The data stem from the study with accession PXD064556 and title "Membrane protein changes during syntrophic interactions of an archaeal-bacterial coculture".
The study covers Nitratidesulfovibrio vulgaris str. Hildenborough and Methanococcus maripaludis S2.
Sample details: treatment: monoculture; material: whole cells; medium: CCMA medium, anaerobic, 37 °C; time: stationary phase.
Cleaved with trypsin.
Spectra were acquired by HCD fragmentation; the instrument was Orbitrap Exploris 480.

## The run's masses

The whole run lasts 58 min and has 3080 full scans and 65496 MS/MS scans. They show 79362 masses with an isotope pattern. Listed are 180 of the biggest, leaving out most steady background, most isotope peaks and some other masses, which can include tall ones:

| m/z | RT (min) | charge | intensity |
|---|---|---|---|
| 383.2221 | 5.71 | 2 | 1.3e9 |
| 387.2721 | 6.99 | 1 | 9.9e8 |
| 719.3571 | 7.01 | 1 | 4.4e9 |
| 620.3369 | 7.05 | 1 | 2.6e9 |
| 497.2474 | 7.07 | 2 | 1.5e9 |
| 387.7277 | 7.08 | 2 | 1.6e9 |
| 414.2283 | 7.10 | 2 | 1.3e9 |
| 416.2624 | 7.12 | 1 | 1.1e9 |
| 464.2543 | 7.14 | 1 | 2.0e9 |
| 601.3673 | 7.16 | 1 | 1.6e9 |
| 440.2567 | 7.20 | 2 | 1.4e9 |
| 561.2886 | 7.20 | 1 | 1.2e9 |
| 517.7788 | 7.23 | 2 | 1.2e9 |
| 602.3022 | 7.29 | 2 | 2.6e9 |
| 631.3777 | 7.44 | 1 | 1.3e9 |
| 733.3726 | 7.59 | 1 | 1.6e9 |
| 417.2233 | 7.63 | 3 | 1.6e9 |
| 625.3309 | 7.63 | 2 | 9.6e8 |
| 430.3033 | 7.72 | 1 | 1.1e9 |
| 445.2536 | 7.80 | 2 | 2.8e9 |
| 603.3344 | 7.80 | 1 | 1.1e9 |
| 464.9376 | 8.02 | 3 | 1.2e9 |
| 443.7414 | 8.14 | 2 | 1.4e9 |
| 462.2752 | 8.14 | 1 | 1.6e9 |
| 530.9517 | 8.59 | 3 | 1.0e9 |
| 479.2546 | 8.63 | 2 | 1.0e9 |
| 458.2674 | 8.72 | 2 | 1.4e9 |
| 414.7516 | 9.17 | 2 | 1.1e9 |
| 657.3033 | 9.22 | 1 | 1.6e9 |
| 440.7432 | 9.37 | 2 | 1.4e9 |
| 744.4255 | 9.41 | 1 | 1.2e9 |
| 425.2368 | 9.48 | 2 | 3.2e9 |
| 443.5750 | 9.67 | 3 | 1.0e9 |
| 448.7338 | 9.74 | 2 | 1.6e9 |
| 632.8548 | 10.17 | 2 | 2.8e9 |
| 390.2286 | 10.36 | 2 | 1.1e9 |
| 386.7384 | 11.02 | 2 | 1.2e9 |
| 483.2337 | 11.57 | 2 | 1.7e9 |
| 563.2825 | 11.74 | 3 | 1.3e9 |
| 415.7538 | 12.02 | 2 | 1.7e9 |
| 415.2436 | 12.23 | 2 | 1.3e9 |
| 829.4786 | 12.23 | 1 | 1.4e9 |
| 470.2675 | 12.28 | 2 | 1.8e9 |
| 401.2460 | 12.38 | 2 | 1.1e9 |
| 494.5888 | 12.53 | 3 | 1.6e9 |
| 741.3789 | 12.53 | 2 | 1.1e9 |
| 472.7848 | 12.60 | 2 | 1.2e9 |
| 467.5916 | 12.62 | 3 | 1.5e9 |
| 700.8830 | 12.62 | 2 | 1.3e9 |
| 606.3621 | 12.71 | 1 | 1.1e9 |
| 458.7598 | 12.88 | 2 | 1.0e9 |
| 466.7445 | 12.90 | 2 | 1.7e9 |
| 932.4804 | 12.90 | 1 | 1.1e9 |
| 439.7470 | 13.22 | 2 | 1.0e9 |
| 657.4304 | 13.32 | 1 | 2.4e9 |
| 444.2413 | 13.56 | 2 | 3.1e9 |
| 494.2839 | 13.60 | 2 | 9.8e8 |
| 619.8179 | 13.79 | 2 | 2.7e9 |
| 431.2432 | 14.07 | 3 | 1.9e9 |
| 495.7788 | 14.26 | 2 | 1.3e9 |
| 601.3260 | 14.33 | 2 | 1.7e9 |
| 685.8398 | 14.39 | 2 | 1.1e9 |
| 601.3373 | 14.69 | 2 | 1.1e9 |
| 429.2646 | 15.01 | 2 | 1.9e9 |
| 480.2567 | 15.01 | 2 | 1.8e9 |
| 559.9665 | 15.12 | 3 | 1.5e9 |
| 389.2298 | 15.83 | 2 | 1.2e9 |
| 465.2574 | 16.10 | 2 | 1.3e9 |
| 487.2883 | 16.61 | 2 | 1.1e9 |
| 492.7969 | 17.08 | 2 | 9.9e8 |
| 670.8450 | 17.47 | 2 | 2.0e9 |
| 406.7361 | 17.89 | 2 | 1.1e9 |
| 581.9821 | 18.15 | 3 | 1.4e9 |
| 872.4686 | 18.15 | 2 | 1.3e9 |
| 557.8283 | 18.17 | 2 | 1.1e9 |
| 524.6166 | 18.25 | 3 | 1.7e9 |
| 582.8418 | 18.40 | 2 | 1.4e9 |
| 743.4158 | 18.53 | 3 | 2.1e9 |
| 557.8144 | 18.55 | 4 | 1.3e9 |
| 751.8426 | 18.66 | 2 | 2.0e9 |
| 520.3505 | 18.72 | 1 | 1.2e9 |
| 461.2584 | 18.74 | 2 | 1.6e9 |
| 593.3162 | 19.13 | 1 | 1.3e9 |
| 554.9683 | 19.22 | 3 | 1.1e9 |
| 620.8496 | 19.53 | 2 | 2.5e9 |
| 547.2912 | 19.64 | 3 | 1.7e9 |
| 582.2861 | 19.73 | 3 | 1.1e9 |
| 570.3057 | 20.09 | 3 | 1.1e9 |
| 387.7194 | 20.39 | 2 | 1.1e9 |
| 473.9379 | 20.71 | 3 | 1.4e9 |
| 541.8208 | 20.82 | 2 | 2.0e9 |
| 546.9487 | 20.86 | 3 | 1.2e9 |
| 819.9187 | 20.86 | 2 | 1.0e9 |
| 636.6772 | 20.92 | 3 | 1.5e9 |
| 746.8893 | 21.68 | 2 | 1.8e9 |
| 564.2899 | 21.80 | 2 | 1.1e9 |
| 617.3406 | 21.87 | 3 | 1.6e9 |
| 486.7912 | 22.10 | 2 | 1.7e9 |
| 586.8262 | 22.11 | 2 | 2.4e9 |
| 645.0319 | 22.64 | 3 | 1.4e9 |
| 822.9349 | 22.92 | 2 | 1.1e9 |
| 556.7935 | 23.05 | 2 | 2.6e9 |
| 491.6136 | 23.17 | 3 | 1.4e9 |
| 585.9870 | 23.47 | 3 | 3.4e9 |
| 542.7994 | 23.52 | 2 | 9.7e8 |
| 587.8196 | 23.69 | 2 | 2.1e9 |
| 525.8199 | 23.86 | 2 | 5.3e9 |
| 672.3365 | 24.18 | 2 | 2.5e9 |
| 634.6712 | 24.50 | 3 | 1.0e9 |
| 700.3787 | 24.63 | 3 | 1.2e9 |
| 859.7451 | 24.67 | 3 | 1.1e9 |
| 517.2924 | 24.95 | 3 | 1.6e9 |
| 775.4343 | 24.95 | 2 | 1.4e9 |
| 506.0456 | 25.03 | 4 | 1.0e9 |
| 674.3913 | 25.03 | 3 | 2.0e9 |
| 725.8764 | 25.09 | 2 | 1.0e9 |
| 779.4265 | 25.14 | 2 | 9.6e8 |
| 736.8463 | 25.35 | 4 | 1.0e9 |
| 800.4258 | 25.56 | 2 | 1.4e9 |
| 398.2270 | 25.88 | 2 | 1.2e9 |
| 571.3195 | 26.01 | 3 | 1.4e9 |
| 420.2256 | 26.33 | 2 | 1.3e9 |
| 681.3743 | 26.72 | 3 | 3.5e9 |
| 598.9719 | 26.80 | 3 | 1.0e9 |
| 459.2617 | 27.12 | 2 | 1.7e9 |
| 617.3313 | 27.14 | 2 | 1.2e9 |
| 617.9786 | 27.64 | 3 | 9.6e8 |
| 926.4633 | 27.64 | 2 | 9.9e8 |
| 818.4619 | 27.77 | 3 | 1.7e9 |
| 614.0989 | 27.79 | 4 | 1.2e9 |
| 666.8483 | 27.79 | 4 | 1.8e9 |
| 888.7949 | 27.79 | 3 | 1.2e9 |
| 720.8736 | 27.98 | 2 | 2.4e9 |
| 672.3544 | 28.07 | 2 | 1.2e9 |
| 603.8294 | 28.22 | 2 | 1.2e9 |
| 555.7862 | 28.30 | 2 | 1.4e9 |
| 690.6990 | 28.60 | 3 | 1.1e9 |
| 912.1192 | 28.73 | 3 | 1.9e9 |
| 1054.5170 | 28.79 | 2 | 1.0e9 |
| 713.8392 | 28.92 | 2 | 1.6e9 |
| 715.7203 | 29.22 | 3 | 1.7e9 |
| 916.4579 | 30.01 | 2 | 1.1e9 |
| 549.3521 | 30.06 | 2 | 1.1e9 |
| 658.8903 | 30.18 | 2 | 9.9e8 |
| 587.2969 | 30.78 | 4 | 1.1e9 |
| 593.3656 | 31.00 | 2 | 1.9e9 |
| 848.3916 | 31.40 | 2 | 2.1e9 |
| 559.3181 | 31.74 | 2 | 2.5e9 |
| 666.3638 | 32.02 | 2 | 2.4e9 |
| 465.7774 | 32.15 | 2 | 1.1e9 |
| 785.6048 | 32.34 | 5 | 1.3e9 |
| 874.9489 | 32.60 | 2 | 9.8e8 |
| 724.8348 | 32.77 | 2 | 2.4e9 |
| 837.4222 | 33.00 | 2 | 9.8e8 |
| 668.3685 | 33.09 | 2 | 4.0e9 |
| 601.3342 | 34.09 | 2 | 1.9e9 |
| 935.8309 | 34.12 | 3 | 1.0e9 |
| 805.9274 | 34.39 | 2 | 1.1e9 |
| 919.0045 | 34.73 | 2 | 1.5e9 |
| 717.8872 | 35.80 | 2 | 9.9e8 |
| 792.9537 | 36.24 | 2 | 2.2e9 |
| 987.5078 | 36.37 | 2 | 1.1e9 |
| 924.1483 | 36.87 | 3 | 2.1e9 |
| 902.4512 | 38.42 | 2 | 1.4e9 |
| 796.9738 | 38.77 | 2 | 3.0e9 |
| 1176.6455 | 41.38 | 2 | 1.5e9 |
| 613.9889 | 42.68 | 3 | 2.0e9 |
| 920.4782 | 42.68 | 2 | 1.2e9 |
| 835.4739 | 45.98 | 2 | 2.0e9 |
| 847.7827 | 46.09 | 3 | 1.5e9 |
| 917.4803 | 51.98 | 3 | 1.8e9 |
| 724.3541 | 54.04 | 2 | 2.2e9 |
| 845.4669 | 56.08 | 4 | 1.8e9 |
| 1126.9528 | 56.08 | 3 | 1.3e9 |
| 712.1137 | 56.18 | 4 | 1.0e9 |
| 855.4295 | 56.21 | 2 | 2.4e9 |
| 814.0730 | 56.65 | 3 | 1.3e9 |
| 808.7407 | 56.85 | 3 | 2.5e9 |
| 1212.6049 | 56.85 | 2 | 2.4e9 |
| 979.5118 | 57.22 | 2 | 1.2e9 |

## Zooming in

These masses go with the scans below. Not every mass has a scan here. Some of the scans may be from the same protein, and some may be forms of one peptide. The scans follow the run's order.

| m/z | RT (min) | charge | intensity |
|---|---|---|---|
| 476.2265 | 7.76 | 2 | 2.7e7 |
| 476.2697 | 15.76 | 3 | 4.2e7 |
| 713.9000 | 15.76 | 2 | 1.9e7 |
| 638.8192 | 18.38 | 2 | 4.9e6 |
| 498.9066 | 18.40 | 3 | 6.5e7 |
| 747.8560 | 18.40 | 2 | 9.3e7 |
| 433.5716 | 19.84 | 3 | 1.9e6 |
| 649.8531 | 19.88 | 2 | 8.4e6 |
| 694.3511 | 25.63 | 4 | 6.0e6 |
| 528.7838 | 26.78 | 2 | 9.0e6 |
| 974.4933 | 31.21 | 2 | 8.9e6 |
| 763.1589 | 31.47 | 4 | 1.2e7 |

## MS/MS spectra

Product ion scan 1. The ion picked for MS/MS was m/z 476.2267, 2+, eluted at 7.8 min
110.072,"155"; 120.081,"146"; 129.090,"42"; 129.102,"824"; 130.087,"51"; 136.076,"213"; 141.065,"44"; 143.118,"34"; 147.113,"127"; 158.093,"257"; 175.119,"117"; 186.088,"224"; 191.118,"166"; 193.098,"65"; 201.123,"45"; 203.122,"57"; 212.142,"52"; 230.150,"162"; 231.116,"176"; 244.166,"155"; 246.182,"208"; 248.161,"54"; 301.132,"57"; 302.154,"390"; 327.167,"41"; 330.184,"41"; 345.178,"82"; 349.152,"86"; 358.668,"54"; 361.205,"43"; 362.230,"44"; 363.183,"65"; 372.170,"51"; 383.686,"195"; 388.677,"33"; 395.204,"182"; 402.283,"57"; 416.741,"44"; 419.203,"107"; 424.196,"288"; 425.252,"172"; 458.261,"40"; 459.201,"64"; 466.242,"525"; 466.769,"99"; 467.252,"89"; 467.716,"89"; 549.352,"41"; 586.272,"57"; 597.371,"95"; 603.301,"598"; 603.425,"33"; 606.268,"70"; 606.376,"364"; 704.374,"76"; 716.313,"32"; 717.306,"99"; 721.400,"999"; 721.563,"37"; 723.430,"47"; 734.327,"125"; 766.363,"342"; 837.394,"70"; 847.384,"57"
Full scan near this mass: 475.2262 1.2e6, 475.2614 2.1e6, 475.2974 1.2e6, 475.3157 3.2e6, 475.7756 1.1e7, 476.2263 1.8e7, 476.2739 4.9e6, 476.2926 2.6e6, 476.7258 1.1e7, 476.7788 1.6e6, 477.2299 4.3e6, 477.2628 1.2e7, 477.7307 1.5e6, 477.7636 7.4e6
Peak labels: 175.119 (y(1) +R), 395.204 (y(3) +GY), 466.242 (y(4) +A), 603.301 (y(5) +H), 302.154 (y(5)(2+)), 766.363 (y(6) +Y), 383.686 (y(6)(2+)), 837.394 (y(7) +A), 419.203 (y(7)(2+)), 186.088 (b(2) +NA), 349.152 (b(3) +Y), 586.272 (y(5)-17), 158.093 (a(2)), 467.716 (p-17(2+)), 372.170 (int AYH), 110.072 (H immonium), 136.076 (Y immonium)
Peptide candidates:
1. NAYHAGYR | 99%

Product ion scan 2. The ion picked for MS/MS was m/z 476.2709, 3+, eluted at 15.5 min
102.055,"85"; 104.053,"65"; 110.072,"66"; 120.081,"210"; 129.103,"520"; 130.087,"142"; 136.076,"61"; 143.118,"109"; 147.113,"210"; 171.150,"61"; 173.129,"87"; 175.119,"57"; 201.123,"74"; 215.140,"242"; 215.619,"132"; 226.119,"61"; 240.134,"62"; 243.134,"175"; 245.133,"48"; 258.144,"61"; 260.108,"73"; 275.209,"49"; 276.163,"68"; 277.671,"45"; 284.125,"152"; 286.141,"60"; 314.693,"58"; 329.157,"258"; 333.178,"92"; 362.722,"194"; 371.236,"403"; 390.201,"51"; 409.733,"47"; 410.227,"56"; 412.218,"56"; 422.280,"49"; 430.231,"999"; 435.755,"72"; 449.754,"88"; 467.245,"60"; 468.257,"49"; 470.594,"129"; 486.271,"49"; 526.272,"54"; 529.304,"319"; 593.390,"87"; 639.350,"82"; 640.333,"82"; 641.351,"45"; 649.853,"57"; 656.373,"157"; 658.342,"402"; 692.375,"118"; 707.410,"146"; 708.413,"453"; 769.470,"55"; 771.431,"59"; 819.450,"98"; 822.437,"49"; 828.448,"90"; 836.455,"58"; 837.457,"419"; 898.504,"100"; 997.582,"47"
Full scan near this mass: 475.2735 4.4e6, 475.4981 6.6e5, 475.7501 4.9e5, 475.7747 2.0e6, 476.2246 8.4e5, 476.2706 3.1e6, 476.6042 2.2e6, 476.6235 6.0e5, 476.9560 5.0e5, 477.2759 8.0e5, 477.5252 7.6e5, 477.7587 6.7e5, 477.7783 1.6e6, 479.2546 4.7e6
Peak labels: 147.113 (y(1) +K), 333.178 (y(3) +GE), 430.231 (y(4) +P), 215.619 (y(4)(2+)), 529.304 (y(5) +V), 658.342 (y(6) +E), 771.431 (y(7) +I), 828.448 (y(8) +G), 649.853 (y(12)(2+)), 486.271 (b(4)), 656.373 (b(6) +LG), 898.504 (b(8) +IE), 449.754 (b(8)(2+)), 997.582 (b(9) +V), 129.103 (y(1)-18), 130.087 (y(1)-17), 258.144 (y(2)-18), 412.218 (y(4)-18), 640.333 (y(6)-18), 226.119 (b(2)-17), 468.257 (b(4)-18), 639.350 (b(6)-17), 470.594 (p-17(3+)), 215.140 (int IE-28), 243.134 (int IE), 284.125 (int PGE), 286.141 (int DLG), 102.055 (E immonium)
Peptide candidates:
1. KNKDLGIEVPGEK | 99%

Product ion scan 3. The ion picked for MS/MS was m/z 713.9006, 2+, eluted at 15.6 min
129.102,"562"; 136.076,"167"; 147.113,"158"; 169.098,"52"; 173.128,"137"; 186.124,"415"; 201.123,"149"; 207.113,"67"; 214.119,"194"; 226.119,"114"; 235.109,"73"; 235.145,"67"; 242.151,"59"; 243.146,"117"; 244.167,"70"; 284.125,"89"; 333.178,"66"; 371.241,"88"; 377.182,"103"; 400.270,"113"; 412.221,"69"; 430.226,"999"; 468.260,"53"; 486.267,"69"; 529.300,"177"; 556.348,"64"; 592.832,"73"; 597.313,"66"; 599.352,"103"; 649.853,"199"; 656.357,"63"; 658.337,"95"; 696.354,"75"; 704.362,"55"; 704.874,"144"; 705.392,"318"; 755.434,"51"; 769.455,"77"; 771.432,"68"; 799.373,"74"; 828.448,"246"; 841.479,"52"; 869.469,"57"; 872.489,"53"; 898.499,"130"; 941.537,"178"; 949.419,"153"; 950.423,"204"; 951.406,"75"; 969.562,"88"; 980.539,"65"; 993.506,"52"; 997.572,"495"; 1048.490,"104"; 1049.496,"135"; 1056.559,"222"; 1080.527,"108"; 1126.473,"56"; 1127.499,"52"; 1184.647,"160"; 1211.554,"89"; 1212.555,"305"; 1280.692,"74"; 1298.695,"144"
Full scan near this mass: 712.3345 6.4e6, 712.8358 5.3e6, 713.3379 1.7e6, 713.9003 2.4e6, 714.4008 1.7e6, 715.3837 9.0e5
The same neutral mass as scan 2, at another charge and at about the same time. The peaks in common include that scan's y(1), y(3), y(4), y(5), y(6), y(7), y(8) and y(12)(2+).
Peak labels: 147.113 (y(1) +K), 333.178 (y(3) +GE), 430.226 (y(4) +P), 529.300 (y(5) +V), 658.337 (y(6) +E), 771.432 (y(7) +I), 828.448 (y(8) +G), 941.537 (y(9) +L), 1056.559 (y(10) +D), 1184.647 (y(11) +K), 592.832 (y(11)(2+)), 1298.695 (y(12) +N), 649.853 (y(12)(2+)), 243.146 (b(2) +KN), 371.241 (b(3) +K), 486.267 (b(4) +D), 599.352 (b(5) +L), 769.455 (b(7) +GI), 898.499 (b(8) +E), 997.572 (b(9) +V), 1280.692 (b(12) +PGE), 129.102 (y(1)-18), 412.221 (y(4)-18), 226.119 (b(2)-17), 468.260 (b(4)-18), 980.539 (b(9)-17), 705.392 (p-17(2+)), 284.125 (int PGE)
Peptide candidates:
1. KNKDLGIEVPGEK | 99%

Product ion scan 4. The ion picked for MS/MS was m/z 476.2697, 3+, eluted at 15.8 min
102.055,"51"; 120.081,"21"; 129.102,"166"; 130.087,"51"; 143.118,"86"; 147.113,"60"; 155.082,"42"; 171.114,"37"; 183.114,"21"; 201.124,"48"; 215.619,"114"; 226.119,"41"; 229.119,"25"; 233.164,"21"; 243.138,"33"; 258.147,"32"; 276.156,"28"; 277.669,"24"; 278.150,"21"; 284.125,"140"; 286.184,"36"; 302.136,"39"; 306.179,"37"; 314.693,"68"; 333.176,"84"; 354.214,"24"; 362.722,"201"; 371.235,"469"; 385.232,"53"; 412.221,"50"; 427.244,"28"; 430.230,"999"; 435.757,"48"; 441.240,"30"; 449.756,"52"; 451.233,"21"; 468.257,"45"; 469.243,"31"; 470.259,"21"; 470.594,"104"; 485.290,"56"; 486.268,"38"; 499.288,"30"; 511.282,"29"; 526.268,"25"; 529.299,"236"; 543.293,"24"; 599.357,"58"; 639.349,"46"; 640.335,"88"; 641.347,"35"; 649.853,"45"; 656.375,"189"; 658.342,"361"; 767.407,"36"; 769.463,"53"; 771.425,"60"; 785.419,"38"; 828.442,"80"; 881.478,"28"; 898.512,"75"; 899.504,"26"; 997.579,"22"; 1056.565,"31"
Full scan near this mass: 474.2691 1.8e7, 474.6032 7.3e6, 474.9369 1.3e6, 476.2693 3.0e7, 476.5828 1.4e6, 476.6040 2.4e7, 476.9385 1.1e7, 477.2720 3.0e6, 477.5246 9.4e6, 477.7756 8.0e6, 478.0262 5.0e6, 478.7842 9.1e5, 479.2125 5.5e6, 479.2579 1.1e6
Same neutral mass as scan 3, at another charge and at about the same time. Recurring here: that scan's y(3), y(4), y(5), y(6), y(7), y(8), y(10) and y(12)(2+).
Peak labels: 147.113 (y(1) +K), 276.156 (y(2) +E), 333.176 (y(3) +G), 430.230 (y(4) +P), 215.619 (y(4)(2+)), 529.299 (y(5) +V), 658.342 (y(6) +E), 771.425 (y(7) +I), 828.442 (y(8) +G), 1056.565 (y(10) +DL), 649.853 (y(12)(2+) +NK), 486.268 (b(4)), 599.357 (b(5) +L), 656.375 (b(6) +G), 769.463 (b(7) +I), 385.232 (b(7)(2+)), 449.756 (b(8)(2+) +E), 997.579 (b(9) +V), 499.288 (b(9)(2+)), 129.102 (y(1)-18), 130.087 (y(1)-17), 258.147 (y(2)-18), 412.221 (y(4)-18), 640.335 (y(6)-18), 226.119 (b(2)-17), 354.214 (b(3)-17), 468.257 (b(4)-18), 469.243 (b(4)-17), 639.349 (b(6)-17), 881.478 (b(8)-17), 441.240 (b(8)-17(2+)), 470.594 (p-17(3+)), 143.118 (int LG-28), 155.082 (int PG), 171.114 (int LG), 201.124 (int DL-28), 229.119 (int DL), 284.125 (int PGE), 102.055 (E immonium)
Peptide candidates:
1. KNKDLGIEVPGEK | 99%

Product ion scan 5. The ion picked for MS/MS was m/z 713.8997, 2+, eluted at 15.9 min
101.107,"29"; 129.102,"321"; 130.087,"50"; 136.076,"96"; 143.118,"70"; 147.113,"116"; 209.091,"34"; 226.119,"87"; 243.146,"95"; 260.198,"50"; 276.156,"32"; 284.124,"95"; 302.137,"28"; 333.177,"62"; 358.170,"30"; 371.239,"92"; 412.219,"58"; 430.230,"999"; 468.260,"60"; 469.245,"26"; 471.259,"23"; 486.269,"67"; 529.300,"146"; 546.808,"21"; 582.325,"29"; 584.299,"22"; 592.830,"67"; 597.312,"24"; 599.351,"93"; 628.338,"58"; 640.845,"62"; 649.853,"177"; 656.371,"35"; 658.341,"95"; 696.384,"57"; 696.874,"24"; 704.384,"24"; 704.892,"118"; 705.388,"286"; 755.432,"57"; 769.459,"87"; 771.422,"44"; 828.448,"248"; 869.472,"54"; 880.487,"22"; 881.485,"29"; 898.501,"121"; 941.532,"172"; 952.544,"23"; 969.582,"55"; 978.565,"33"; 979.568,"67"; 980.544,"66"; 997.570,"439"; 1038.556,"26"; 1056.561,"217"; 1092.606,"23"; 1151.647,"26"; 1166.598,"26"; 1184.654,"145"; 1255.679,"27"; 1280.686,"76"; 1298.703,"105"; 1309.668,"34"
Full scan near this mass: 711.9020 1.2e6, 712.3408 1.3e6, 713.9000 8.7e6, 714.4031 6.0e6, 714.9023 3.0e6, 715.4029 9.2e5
The same precursor as scan 3 and at about the same time. Shared peaks include scan 3's y(7), y(8), y(9), y(10), y(11), y(11)(2+), y(12) and y(12)(2+).
Peak labels: 147.113 (y(1) +K), 276.156 (y(2) +E), 333.177 (y(3) +G), 430.230 (y(4) +P), 529.300 (y(5) +V), 658.341 (y(6) +E), 771.422 (y(7) +I), 828.448 (y(8) +G), 941.532 (y(9) +L), 1056.561 (y(10) +D), 1184.654 (y(11) +K), 592.830 (y(11)(2+)), 1298.703 (y(12) +N), 649.853 (y(12)(2+)), 243.146 (b(2) +KN), 371.239 (b(3) +K), 486.269 (b(4) +D), 599.351 (b(5) +L), 656.371 (b(6) +G), 769.459 (b(7) +I), 898.501 (b(8) +E), 997.570 (b(9) +V), 1151.647 (b(11) +PG), 1280.686 (b(12) +E), 640.845 (b(12)(2+)), 129.102 (y(1)-18), 130.087 (y(1)-17), 412.219 (y(4)-18), 1038.556 (y(10)-18), 226.119 (b(2)-17), 468.260 (b(4)-18), 469.245 (b(4)-17), 582.325 (b(5)-17), 880.487 (b(8)-18), 979.568 (b(9)-18), 980.544 (b(9)-17), 101.107 (a(1)), 704.892 (p-18(2+)), 705.388 (p-17(2+)), 284.124 (int PGE), 358.170 (int NKD), 471.259 (int NKDL)
Peptide candidates:
1. KNKDLGIEVPGEK | 99%

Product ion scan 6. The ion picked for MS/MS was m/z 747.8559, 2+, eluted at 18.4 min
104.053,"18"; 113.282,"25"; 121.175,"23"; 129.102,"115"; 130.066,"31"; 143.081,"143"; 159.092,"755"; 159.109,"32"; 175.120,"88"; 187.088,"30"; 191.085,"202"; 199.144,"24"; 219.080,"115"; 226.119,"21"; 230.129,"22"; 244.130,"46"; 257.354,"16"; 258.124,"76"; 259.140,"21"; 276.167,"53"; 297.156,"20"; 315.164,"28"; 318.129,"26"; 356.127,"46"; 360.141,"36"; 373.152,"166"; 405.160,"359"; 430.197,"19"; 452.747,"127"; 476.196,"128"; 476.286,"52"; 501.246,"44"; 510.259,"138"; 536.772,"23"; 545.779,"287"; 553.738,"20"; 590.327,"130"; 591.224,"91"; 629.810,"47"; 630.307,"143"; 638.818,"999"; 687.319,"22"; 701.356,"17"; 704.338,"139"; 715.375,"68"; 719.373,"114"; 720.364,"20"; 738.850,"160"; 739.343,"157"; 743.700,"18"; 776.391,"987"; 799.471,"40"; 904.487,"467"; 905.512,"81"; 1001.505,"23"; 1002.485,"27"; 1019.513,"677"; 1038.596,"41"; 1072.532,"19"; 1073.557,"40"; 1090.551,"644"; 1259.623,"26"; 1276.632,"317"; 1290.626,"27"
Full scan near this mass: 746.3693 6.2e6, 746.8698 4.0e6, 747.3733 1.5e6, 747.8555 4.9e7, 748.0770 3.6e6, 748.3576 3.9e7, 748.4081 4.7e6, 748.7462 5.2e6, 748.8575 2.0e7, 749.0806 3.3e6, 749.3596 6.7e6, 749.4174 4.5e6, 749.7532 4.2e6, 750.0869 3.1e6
Peak labels: 175.120 (y(1) +R), 276.167 (y(2) +T), 476.286 (y(4) +SL), 590.327 (y(5) +N), 719.373 (y(6) +E), 776.391 (y(7) +G), 904.487 (y(8) +K), 452.747 (y(8)(2+)), 1019.513 (y(9) +D), 510.259 (y(9)(2+)), 1090.551 (y(10) +A), 545.779 (y(10)(2+)), 1276.632 (y(11) +W), 638.818 (y(11)(2+)), 704.338 (y(12)(2+) +M), 219.080 (b(2) +SM), 405.160 (b(3) +W), 476.196 (b(4) +A), 591.224 (b(5) +D), 553.738 (b(10)(2+)), 259.140 (y(2)-17), 701.356 (y(6)-18), 1001.505 (y(9)-18), 1002.485 (y(9)-17), 1072.532 (y(10)-18), 536.772 (y(10)-18(2+)), 629.810 (y(11)-18(2+)), 630.307 (y(11)-17(2+)), 191.085 (a(2)), 738.850 (p-18(2+)), 739.343 (p-17(2+)), 230.129 (int WA-28), 244.130 (int DK), 258.124 (int WA), 318.129 (int MW), 373.152 (int WAD), 430.197 (int DKGE), 501.246 (int WADK), 104.053 (M immonium), 159.092 (W immonium)
Peptide candidates:
1. SMWADKGENSLTR | 99%

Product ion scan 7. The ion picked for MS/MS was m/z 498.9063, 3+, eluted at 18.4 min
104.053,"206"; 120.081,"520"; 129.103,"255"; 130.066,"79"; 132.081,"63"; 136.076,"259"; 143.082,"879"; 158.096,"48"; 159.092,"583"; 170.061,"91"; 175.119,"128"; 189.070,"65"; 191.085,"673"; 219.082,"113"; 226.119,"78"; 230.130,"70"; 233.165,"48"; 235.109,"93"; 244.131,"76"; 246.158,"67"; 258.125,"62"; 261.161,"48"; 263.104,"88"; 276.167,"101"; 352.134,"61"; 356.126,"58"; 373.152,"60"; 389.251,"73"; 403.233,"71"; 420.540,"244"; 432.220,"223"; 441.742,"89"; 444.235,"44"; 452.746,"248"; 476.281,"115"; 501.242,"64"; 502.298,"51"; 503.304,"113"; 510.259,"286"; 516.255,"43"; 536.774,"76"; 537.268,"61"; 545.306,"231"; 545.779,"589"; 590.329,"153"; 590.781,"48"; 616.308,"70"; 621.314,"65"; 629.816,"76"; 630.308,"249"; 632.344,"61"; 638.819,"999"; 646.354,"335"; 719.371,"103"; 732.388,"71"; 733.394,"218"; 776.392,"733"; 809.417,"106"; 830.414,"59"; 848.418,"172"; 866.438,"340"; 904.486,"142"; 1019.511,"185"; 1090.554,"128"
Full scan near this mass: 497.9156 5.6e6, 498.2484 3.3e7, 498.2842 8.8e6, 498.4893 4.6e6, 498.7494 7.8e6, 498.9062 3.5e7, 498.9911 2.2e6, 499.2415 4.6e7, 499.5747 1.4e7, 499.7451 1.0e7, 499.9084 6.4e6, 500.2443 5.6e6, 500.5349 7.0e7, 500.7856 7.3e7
Same neutral mass as scan 6, in a different charge state and at about the same time. Shared peaks include scan 6's y(7), y(8), y(8)(2+), y(9), y(9)(2+), y(10), y(10)(2+) and y(11)(2+).
Peak labels: 175.119 (y(1) +R), 276.167 (y(2) +T), 389.251 (y(3) +L), 476.281 (y(4) +S), 590.329 (y(5) +N), 719.371 (y(6) +E), 776.392 (y(7) +G), 904.486 (y(8) +K), 452.746 (y(8)(2+)), 1019.511 (y(9) +D), 510.259 (y(9)(2+)), 1090.554 (y(10) +A), 545.779 (y(10)(2+)), 638.819 (y(11)(2+) +W), 219.082 (b(2) +SM), 230.130 (y(4)-17(2+)), 444.235 (y(8)-17(2+)), 536.774 (y(10)-18(2+)), 537.268 (y(10)-17(2+)), 629.816 (y(11)-18(2+)), 630.308 (y(11)-17(2+)), 191.085 (a(2)), 244.131 (int DK), 258.125 (int WA), 373.152 (int WAD), 104.053 (M immonium), 159.092 (W immonium)
Peptide candidates:
1. SMWADKGENSLTR | 99%

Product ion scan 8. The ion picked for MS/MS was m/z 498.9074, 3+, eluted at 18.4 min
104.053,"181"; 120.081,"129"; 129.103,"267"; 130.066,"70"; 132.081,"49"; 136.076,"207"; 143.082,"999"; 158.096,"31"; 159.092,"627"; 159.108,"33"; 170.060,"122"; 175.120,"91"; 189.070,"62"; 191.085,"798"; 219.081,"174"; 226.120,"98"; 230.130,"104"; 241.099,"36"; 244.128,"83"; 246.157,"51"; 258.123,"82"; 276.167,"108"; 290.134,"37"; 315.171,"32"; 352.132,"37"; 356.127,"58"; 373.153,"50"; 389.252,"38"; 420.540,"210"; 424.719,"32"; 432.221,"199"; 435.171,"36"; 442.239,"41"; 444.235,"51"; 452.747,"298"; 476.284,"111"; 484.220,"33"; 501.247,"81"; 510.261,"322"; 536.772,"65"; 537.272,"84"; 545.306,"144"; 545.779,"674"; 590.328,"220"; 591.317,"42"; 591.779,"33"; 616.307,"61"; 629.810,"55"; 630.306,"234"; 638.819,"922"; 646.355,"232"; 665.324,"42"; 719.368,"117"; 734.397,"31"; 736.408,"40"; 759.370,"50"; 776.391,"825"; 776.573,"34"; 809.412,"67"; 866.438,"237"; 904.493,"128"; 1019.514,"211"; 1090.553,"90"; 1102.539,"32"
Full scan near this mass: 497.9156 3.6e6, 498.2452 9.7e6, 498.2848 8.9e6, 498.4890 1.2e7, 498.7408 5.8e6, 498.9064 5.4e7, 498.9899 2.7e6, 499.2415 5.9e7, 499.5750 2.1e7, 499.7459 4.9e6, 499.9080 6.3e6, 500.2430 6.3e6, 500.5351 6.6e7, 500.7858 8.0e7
The same neutral mass as scan 6, at another charge and at about the same time. The peaks in common include scan 6's y(7), y(8), y(8)(2+), y(9), y(9)(2+), y(10), y(10)(2+) and y(11)(2+).
Peak labels: 175.120 (y(1) +R), 276.167 (y(2) +T), 389.252 (y(3) +L), 476.284 (y(4) +S), 590.328 (y(5) +N), 719.368 (y(6) +E), 776.391 (y(7) +G), 904.493 (y(8) +K), 452.747 (y(8)(2+)), 1019.514 (y(9) +D), 510.261 (y(9)(2+)), 1090.553 (y(10) +A), 545.779 (y(10)(2+)), 638.819 (y(11)(2+) +W), 219.081 (b(2) +SM), 230.130 (y(4)-17(2+)), 759.370 (y(7)-17), 444.235 (y(8)-17(2+)), 536.772 (y(10)-18(2+)), 537.272 (y(10)-17(2+)), 629.810 (y(11)-18(2+)), 630.306 (y(11)-17(2+)), 191.085 (a(2)), 244.128 (int DK), 258.123 (int WA), 373.153 (int WAD), 501.247 (int WADK), 104.053 (M immonium), 159.092 (W immonium)
Peptide candidates:
1. SMWADKGENSLTR | 99%

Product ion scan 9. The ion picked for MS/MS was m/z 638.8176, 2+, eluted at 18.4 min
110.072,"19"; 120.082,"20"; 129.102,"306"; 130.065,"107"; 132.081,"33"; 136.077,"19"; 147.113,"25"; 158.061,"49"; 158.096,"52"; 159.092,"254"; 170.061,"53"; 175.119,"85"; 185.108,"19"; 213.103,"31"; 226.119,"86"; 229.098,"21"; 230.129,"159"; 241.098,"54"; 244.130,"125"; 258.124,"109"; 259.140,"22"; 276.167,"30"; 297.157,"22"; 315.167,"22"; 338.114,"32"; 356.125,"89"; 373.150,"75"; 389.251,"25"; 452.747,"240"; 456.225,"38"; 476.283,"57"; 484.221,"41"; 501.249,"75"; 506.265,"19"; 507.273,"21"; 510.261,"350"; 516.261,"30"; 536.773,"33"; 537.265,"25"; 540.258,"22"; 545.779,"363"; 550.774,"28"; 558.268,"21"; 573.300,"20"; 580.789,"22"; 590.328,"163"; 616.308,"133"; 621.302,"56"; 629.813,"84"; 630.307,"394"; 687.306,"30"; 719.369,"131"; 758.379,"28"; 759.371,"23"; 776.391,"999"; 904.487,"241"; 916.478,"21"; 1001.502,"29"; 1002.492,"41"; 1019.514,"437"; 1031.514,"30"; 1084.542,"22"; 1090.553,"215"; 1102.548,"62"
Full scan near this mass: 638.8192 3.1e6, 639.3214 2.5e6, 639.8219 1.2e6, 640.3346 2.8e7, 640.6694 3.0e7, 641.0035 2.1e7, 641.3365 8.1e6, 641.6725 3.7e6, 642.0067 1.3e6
Against scan 7, this peptide measures about 218.08 Da lighter. The two peak together, so the shorter may have broken off the longer in the ion source. Shared peaks include scan 7's y(6), y(7), y(8), y(8)(2+), y(9), y(9)(2+), y(10) and y(10)(2+).
Peak labels: 175.119 (y(1) +R), 276.167 (y(2) +T), 389.251 (y(3) +L), 476.283 (y(4) +S), 590.328 (y(5) +N), 719.369 (y(6) +E), 776.391 (y(7) +G), 904.487 (y(8) +K), 452.747 (y(8)(2+)), 1019.514 (y(9) +D), 510.261 (y(9)(2+)), 1090.553 (y(10) +A), 545.779 (y(10)(2+)), 258.124 (b(2) +WA), 373.150 (b(3) +D), 501.249 (b(4) +K), 558.268 (b(5) +G), 687.306 (b(6) +E), 259.140 (y(2)-17), 573.300 (y(5)-17), 758.379 (y(7)-18), 759.371 (y(7)-17), 1001.502 (y(9)-18), 1002.492 (y(9)-17), 536.773 (y(10)-18(2+)), 537.265 (y(10)-17(2+)), 484.221 (b(4)-17), 540.258 (b(5)-18), 230.129 (a(2)), 629.813 (p-18(2+)), 630.307 (p-17(2+)), 244.130 (int DK), 315.167 (int ADK), 159.092 (W immonium)
Peptide candidates:
1. WADKGENSLTR | 99%

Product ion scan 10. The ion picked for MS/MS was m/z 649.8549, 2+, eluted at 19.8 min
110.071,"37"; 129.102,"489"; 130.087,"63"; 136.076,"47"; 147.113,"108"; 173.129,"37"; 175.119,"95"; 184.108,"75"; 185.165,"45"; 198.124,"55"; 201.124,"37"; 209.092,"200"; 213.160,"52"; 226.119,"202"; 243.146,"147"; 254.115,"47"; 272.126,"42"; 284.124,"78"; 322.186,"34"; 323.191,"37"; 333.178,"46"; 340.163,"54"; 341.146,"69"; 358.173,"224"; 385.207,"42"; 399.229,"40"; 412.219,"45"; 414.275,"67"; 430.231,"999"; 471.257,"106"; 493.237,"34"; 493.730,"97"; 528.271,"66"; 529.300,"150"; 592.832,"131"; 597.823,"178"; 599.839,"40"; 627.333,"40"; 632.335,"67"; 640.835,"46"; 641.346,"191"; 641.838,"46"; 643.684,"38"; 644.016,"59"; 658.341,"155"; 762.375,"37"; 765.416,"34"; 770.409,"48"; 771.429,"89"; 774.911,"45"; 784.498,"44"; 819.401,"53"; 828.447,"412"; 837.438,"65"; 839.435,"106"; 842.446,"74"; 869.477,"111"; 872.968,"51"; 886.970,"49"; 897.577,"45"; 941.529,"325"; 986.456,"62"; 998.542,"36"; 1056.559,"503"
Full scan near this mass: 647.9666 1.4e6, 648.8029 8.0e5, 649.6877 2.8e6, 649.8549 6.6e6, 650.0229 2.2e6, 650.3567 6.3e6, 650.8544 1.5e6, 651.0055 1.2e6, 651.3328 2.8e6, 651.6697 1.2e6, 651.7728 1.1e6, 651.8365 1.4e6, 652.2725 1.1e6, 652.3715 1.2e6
Against scan 5, the neutral mass is about 128.09 Da lighter. Shared peaks include that scan's y(4), y(5), y(6), y(7), y(8), y(9), y(10) and y(11)(2+). Moved by the same mass: scan 5's b(3) to 243.146 (b(2) here), b(4) to 358.173 (b(3) here), b(5) to 471.257 (b(4) here), b(8) to 770.409 (b(7) here), b(9) to 869.477 (b(8) here).
Peak labels: 147.113 (y(1) +K), 333.178 (y(3) +GE), 430.231 (y(4) +P), 529.300 (y(5) +V), 658.341 (y(6) +E), 771.429 (y(7) +I), 828.447 (y(8) +G), 941.529 (y(9) +L), 1056.559 (y(10) +D), 592.832 (y(11)(2+) +K), 243.146 (b(2) +NK), 358.173 (b(3) +D), 471.257 (b(4) +L), 770.409 (b(7) +GIE), 869.477 (b(8) +V), 129.102 (y(1)-18), 130.087 (y(1)-17), 412.219 (y(4)-18), 226.119 (b(2)-17), 340.163 (b(3)-18), 341.146 (b(3)-17), 284.124 (int PGE)
Peptide candidates:
1. NKDLGIEVPGEK | 99%
Further peaks fit a co-eluting peptide: VGDELEIKPGIK (2+, m/z 649.37): 272.126 (b(3)), 414.275 (y(4)), 784.498 (y(7)), 897.577 (y(8))

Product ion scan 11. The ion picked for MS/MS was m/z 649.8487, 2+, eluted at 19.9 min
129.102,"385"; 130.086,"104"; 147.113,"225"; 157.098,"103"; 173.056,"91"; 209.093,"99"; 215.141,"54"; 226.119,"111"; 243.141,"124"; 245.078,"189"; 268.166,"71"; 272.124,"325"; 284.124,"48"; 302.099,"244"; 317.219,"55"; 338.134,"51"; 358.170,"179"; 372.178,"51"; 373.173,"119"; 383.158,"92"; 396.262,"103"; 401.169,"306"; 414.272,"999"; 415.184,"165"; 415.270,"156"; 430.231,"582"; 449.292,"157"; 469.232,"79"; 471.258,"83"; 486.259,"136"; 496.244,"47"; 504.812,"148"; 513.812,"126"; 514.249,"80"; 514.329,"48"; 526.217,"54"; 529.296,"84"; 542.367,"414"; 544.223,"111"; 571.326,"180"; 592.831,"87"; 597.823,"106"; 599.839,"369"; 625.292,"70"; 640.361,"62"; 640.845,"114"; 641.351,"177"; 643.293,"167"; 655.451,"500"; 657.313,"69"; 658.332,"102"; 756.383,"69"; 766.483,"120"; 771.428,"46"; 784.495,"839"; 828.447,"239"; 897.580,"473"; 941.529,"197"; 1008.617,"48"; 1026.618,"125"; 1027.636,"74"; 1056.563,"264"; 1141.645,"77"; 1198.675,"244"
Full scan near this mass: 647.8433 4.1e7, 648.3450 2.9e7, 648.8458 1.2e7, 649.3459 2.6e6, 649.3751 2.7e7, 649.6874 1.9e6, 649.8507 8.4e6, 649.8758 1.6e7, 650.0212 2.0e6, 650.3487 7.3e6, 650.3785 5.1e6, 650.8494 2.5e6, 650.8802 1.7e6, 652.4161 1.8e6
Same precursor as scan 10 and at about the same time. The peaks in common include scan 10's y(4), y(5), y(6), y(7), y(8), y(9), y(10) and y(11)(2+).
Peak labels: 147.113 (y(1) +K), 430.231 (y(4) +PGE), 529.296 (y(5) +V), 658.332 (y(6) +E), 771.428 (y(7) +I), 828.447 (y(8) +G), 941.529 (y(9) +L), 1056.563 (y(10) +D), 592.831 (y(11)(2+) +K), 243.141 (b(2) +NK), 358.170 (b(3) +D), 471.258 (b(4) +L), 641.351 (b(6) +GI), 129.102 (y(1)-18), 130.086 (y(1)-17), 226.119 (b(2)-17), 640.845 (p-18(2+)), 284.124 (int PGE)
Peptide candidates:
1. NKDLGIEVPGEK | 90%
Further peaks fit a co-eluting peptide: VGDELEIKPGIK (2+, m/z 649.37): 157.098 (b(2)), 272.124 (b(3)), 317.219 (y(3)), 401.169 (b(4)), 414.272 (y(4)), 514.249 (b(5)), 542.367 (y(5)), 643.293 (b(6)), 655.451 (y(6)), 756.383 (b(7)), 784.495 (y(7)), 897.580 (y(8)), 1026.618 (y(9)), 1141.645 (y(10)), 1198.675 (y(11))

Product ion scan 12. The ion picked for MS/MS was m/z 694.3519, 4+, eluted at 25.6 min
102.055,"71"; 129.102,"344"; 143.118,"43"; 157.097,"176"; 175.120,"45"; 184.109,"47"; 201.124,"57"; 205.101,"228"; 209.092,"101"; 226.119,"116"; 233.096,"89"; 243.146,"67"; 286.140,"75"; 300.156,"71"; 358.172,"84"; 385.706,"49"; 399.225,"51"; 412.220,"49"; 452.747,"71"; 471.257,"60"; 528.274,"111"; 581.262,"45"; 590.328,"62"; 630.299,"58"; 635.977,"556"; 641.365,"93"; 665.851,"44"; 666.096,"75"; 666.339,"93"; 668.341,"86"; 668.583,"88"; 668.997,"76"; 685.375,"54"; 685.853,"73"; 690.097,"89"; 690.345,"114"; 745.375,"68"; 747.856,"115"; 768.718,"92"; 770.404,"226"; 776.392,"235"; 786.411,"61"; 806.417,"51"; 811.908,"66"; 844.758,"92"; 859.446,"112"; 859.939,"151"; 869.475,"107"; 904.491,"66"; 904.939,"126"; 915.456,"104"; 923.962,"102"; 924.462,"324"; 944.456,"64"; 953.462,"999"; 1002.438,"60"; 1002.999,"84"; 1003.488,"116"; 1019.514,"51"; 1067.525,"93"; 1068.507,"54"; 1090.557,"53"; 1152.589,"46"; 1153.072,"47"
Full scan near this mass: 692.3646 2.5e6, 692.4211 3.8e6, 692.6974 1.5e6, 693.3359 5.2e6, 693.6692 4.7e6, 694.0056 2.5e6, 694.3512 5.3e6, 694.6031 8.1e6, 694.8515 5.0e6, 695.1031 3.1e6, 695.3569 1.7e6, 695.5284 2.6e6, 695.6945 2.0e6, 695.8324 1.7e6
Relative to scan 8, this peptide measures about 1279.68 Da heavier. Recurring here: scan 8's y(1), y(5), y(7), y(8), y(8)(2+), y(9) and y(10).
Peak labels: 175.120 (y(1) +R), 590.328 (y(5)), 776.392 (y(7) +GE), 904.491 (y(8) +K), 452.747 (y(8)(2+)), 1019.514 (y(9) +D), 1090.557 (y(10) +A), 747.856 (y(13)(2+) +SMW), 811.908 (y(14)(2+) +K), 904.939 (y(16)(2+) +GE), 953.462 (y(17)(2+) +P), 635.977 (y(17)(3+)), 1002.999 (y(18)(2+) +V), 668.997 (y(18)(3+)), 1067.525 (y(19)(2+) +E), 768.718 (y(21)(3+) +GI), 806.417 (y(22)(3+) +L), 844.758 (y(23)(3+) +D), 243.146 (b(2) +NK), 358.172 (b(3) +D), 471.257 (b(4) +L), 528.274 (b(5) +G), 641.365 (b(6) +I), 770.404 (b(7) +E), 385.706 (b(7)(2+)), 869.475 (b(8) +V), 1152.589 (b(11) +PGE), 630.299 (y(11)-17(2+)), 944.456 (y(17)-18(2+)), 226.119 (b(2)-17), 690.097 (p-17(4+)), 201.124 (int SL), 286.140 (int DLG), 300.156 (int GIE), 399.225 (int DLGI), 412.220 (int PGEK), 102.055 (E immonium), 690.345 (p-17(4+) isotope)
Peptide candidates:
1. NKDLGIEVPGEKSMWADKGENSLTR | 99%

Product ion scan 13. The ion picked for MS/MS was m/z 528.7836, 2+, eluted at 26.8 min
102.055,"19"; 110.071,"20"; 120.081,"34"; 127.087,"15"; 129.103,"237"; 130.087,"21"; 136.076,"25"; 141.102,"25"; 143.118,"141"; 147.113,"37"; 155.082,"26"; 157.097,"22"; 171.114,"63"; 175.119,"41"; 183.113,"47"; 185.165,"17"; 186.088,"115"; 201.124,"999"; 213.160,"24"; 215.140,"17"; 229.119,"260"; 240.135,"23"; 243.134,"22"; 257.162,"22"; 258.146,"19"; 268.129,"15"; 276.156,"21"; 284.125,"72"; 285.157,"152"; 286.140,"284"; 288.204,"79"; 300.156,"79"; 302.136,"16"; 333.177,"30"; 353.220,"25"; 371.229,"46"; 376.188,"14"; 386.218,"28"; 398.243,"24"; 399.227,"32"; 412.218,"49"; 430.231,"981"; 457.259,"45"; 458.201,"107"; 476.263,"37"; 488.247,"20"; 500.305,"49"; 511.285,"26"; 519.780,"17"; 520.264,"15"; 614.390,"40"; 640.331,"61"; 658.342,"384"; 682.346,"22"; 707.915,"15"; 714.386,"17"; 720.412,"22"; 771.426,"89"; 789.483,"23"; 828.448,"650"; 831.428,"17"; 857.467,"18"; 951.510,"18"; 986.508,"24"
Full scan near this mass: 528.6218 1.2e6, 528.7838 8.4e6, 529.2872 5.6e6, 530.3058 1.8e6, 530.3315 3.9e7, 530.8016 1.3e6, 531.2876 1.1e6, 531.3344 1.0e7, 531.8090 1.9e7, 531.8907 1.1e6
Compared with scan 11, the neutral mass is about 242.13 Da lighter. Shared peaks include that scan's y(1), y(4), y(6), y(7) and y(8). Moved by the same mass: scan 11's b(6) to 399.227 (b(4) here).
Peak labels: 147.113 (y(1) +K), 276.156 (y(2) +E), 333.177 (y(3) +G), 430.231 (y(4) +P), 658.342 (y(6) +EV), 771.426 (y(7) +I), 386.218 (y(7)(2+)), 828.448 (y(8) +G), 229.119 (b(2) +DL), 286.140 (b(3) +G), 399.227 (b(4) +I), 129.103 (y(1)-18), 130.087 (y(1)-17), 412.218 (y(4)-18), 511.285 (y(5)-18), 640.331 (y(6)-18), 268.129 (b(3)-18), 201.124 (a(2)), 258.146 (a(3)), 371.229 (a(4)), 519.780 (p-18(2+)), 127.087 (int PG-28), 143.118 (int LG-28), 155.082 (int PG), 171.114 (int LG), 215.140 (int IE-28), 243.134 (int IE), 284.125 (int PGE), 300.156 (int GIE), 102.055 (E immonium)
Peptide candidates:
1. DLGIEVPGEK | 99%

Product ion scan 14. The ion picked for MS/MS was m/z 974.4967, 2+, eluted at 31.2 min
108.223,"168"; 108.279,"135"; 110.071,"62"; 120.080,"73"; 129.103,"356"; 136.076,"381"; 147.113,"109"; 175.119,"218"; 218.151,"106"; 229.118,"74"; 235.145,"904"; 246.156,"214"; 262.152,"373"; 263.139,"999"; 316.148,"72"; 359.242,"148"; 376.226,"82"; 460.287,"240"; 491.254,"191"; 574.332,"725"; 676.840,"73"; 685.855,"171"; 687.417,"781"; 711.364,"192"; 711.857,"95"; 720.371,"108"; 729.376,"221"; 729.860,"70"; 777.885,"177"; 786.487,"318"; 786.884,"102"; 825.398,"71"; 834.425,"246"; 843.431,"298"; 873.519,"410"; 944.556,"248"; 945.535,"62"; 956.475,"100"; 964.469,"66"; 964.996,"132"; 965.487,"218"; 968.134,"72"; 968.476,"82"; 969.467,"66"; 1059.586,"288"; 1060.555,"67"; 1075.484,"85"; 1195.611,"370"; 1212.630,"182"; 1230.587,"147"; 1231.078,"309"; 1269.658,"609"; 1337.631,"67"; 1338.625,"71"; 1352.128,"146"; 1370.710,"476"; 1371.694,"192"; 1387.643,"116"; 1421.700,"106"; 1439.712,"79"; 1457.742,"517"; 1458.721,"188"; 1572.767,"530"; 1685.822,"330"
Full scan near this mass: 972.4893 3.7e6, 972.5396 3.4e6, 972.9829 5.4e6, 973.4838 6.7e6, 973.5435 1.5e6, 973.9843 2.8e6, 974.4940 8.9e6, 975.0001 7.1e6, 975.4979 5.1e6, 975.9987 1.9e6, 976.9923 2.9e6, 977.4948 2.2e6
Peak labels: 175.119 (y(1) +R), 246.156 (y(2) +A), 359.242 (y(3) +L), 460.287 (y(4) +T), 574.332 (y(5) +N), 687.417 (y(6) +I), 786.487 (y(7) +V), 873.519 (y(8) +S), 944.556 (y(9) +A), 1059.586 (y(10) +D), 1212.630 (y(11) +H(+15.99)), 1269.658 (y(12) +G), 1370.710 (y(13) +T), 685.855 (y(13)(2+)), 1457.742 (y(14) +S), 729.376 (y(14)(2+)), 1572.767 (y(15) +D), 786.884 (y(15)(2+)), 843.431 (y(16)(2+) +I), 263.139 (b(2) +YV), 376.226 (b(3) +I), 491.254 (b(4) +D), 1075.484 (b(10)), 1195.611 (y(11)-17), 1439.712 (y(14)-18), 720.371 (y(14)-18(2+)), 777.885 (y(15)-18(2+)), 834.425 (y(16)-18(2+)), 235.145 (a(2)), 965.487 (p-18(2+)), 229.118 (int ID), 110.071 (H immonium), 136.076 (Y immonium)
Peptide candidates:
1. YVIDSTGH(+15.99)DASVINTLAR | 90%

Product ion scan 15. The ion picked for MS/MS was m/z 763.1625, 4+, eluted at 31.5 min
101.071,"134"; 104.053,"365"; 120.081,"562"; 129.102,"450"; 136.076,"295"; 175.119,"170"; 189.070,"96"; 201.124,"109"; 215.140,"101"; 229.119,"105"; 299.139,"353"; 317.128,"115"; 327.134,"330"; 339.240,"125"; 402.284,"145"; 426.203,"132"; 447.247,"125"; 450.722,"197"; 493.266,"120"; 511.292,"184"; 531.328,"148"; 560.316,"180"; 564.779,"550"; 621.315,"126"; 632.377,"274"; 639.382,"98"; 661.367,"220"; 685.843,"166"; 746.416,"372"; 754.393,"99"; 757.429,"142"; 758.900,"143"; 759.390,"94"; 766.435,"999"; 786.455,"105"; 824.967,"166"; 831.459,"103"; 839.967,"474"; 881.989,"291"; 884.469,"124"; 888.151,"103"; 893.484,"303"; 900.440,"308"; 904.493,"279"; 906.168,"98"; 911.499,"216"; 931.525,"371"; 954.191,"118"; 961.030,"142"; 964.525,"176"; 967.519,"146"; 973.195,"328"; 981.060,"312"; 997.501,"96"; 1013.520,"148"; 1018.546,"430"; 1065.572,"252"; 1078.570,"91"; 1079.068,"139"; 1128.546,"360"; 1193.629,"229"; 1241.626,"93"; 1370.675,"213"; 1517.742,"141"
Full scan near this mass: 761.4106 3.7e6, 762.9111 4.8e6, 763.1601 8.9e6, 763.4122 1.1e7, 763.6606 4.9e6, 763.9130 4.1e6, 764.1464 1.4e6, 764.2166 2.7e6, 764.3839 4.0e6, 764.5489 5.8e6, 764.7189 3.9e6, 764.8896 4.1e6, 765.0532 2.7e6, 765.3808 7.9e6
Peak labels: 402.284 (y(3) +RVK), 746.416 (y(7)), 893.484 (y(8) +F), 447.247 (y(8)(2+)), 661.367 (y(12)(2+)), 884.469 (y(25)(3+)), 1079.068 (b(20)(2+)), 129.102 (y(1)-18), 1013.520 (b(19)-18(2+)), 215.140 (a(2)), 758.900 (p-17(4+)), 120.081 (F immonium), 136.076 (Y immonium)
Peptide candidates:
1. EIRLEAPAAYEVGSELDVTLFATGDRVK | 60%
2. something unlisted | 40%

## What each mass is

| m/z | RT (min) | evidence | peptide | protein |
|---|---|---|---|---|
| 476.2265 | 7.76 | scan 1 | NAYHAGYR | thi4 |
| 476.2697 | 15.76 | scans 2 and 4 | KNKDLGIEVPGEK | thi4 |
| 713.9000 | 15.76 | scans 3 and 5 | KNKDLGIEVPGEK | thi4 |
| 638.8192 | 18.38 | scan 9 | WADKGENSLTR | thi4 |
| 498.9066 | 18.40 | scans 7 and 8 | SMWADKGENSLTR | thi4 |
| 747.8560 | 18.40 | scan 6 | SMWADKGENSLTR | thi4 |
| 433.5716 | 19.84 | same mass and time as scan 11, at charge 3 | NKDLGIEVPGEK | thi4 |
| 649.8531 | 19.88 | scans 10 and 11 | NKDLGIEVPGEK | thi4 |
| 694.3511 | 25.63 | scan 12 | NKDLGIEVPGEKSMWADKGENSLTR | thi4 |
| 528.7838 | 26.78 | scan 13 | DLGIEVPGEK | thi4 |
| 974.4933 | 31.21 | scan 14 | YVIDSTGH(+15.99)DASVINTLAR | thi4 |
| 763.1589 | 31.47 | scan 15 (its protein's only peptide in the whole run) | EIRLEAPAAYEVGSELDVTLFATGDRVK (uncertain) | rplC, if the peptide is right (rests on one peptide) |

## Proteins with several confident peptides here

- Scans 1, 2, 3, 4, 5, 6, 7, 8, 9, 10, 11, 12, 13 and 14: 8 peptides of Thiamine thiazole synthase (thi4, Q6LXJ8). These scans cover residues 169-212 and 229-236 of its 262 residues.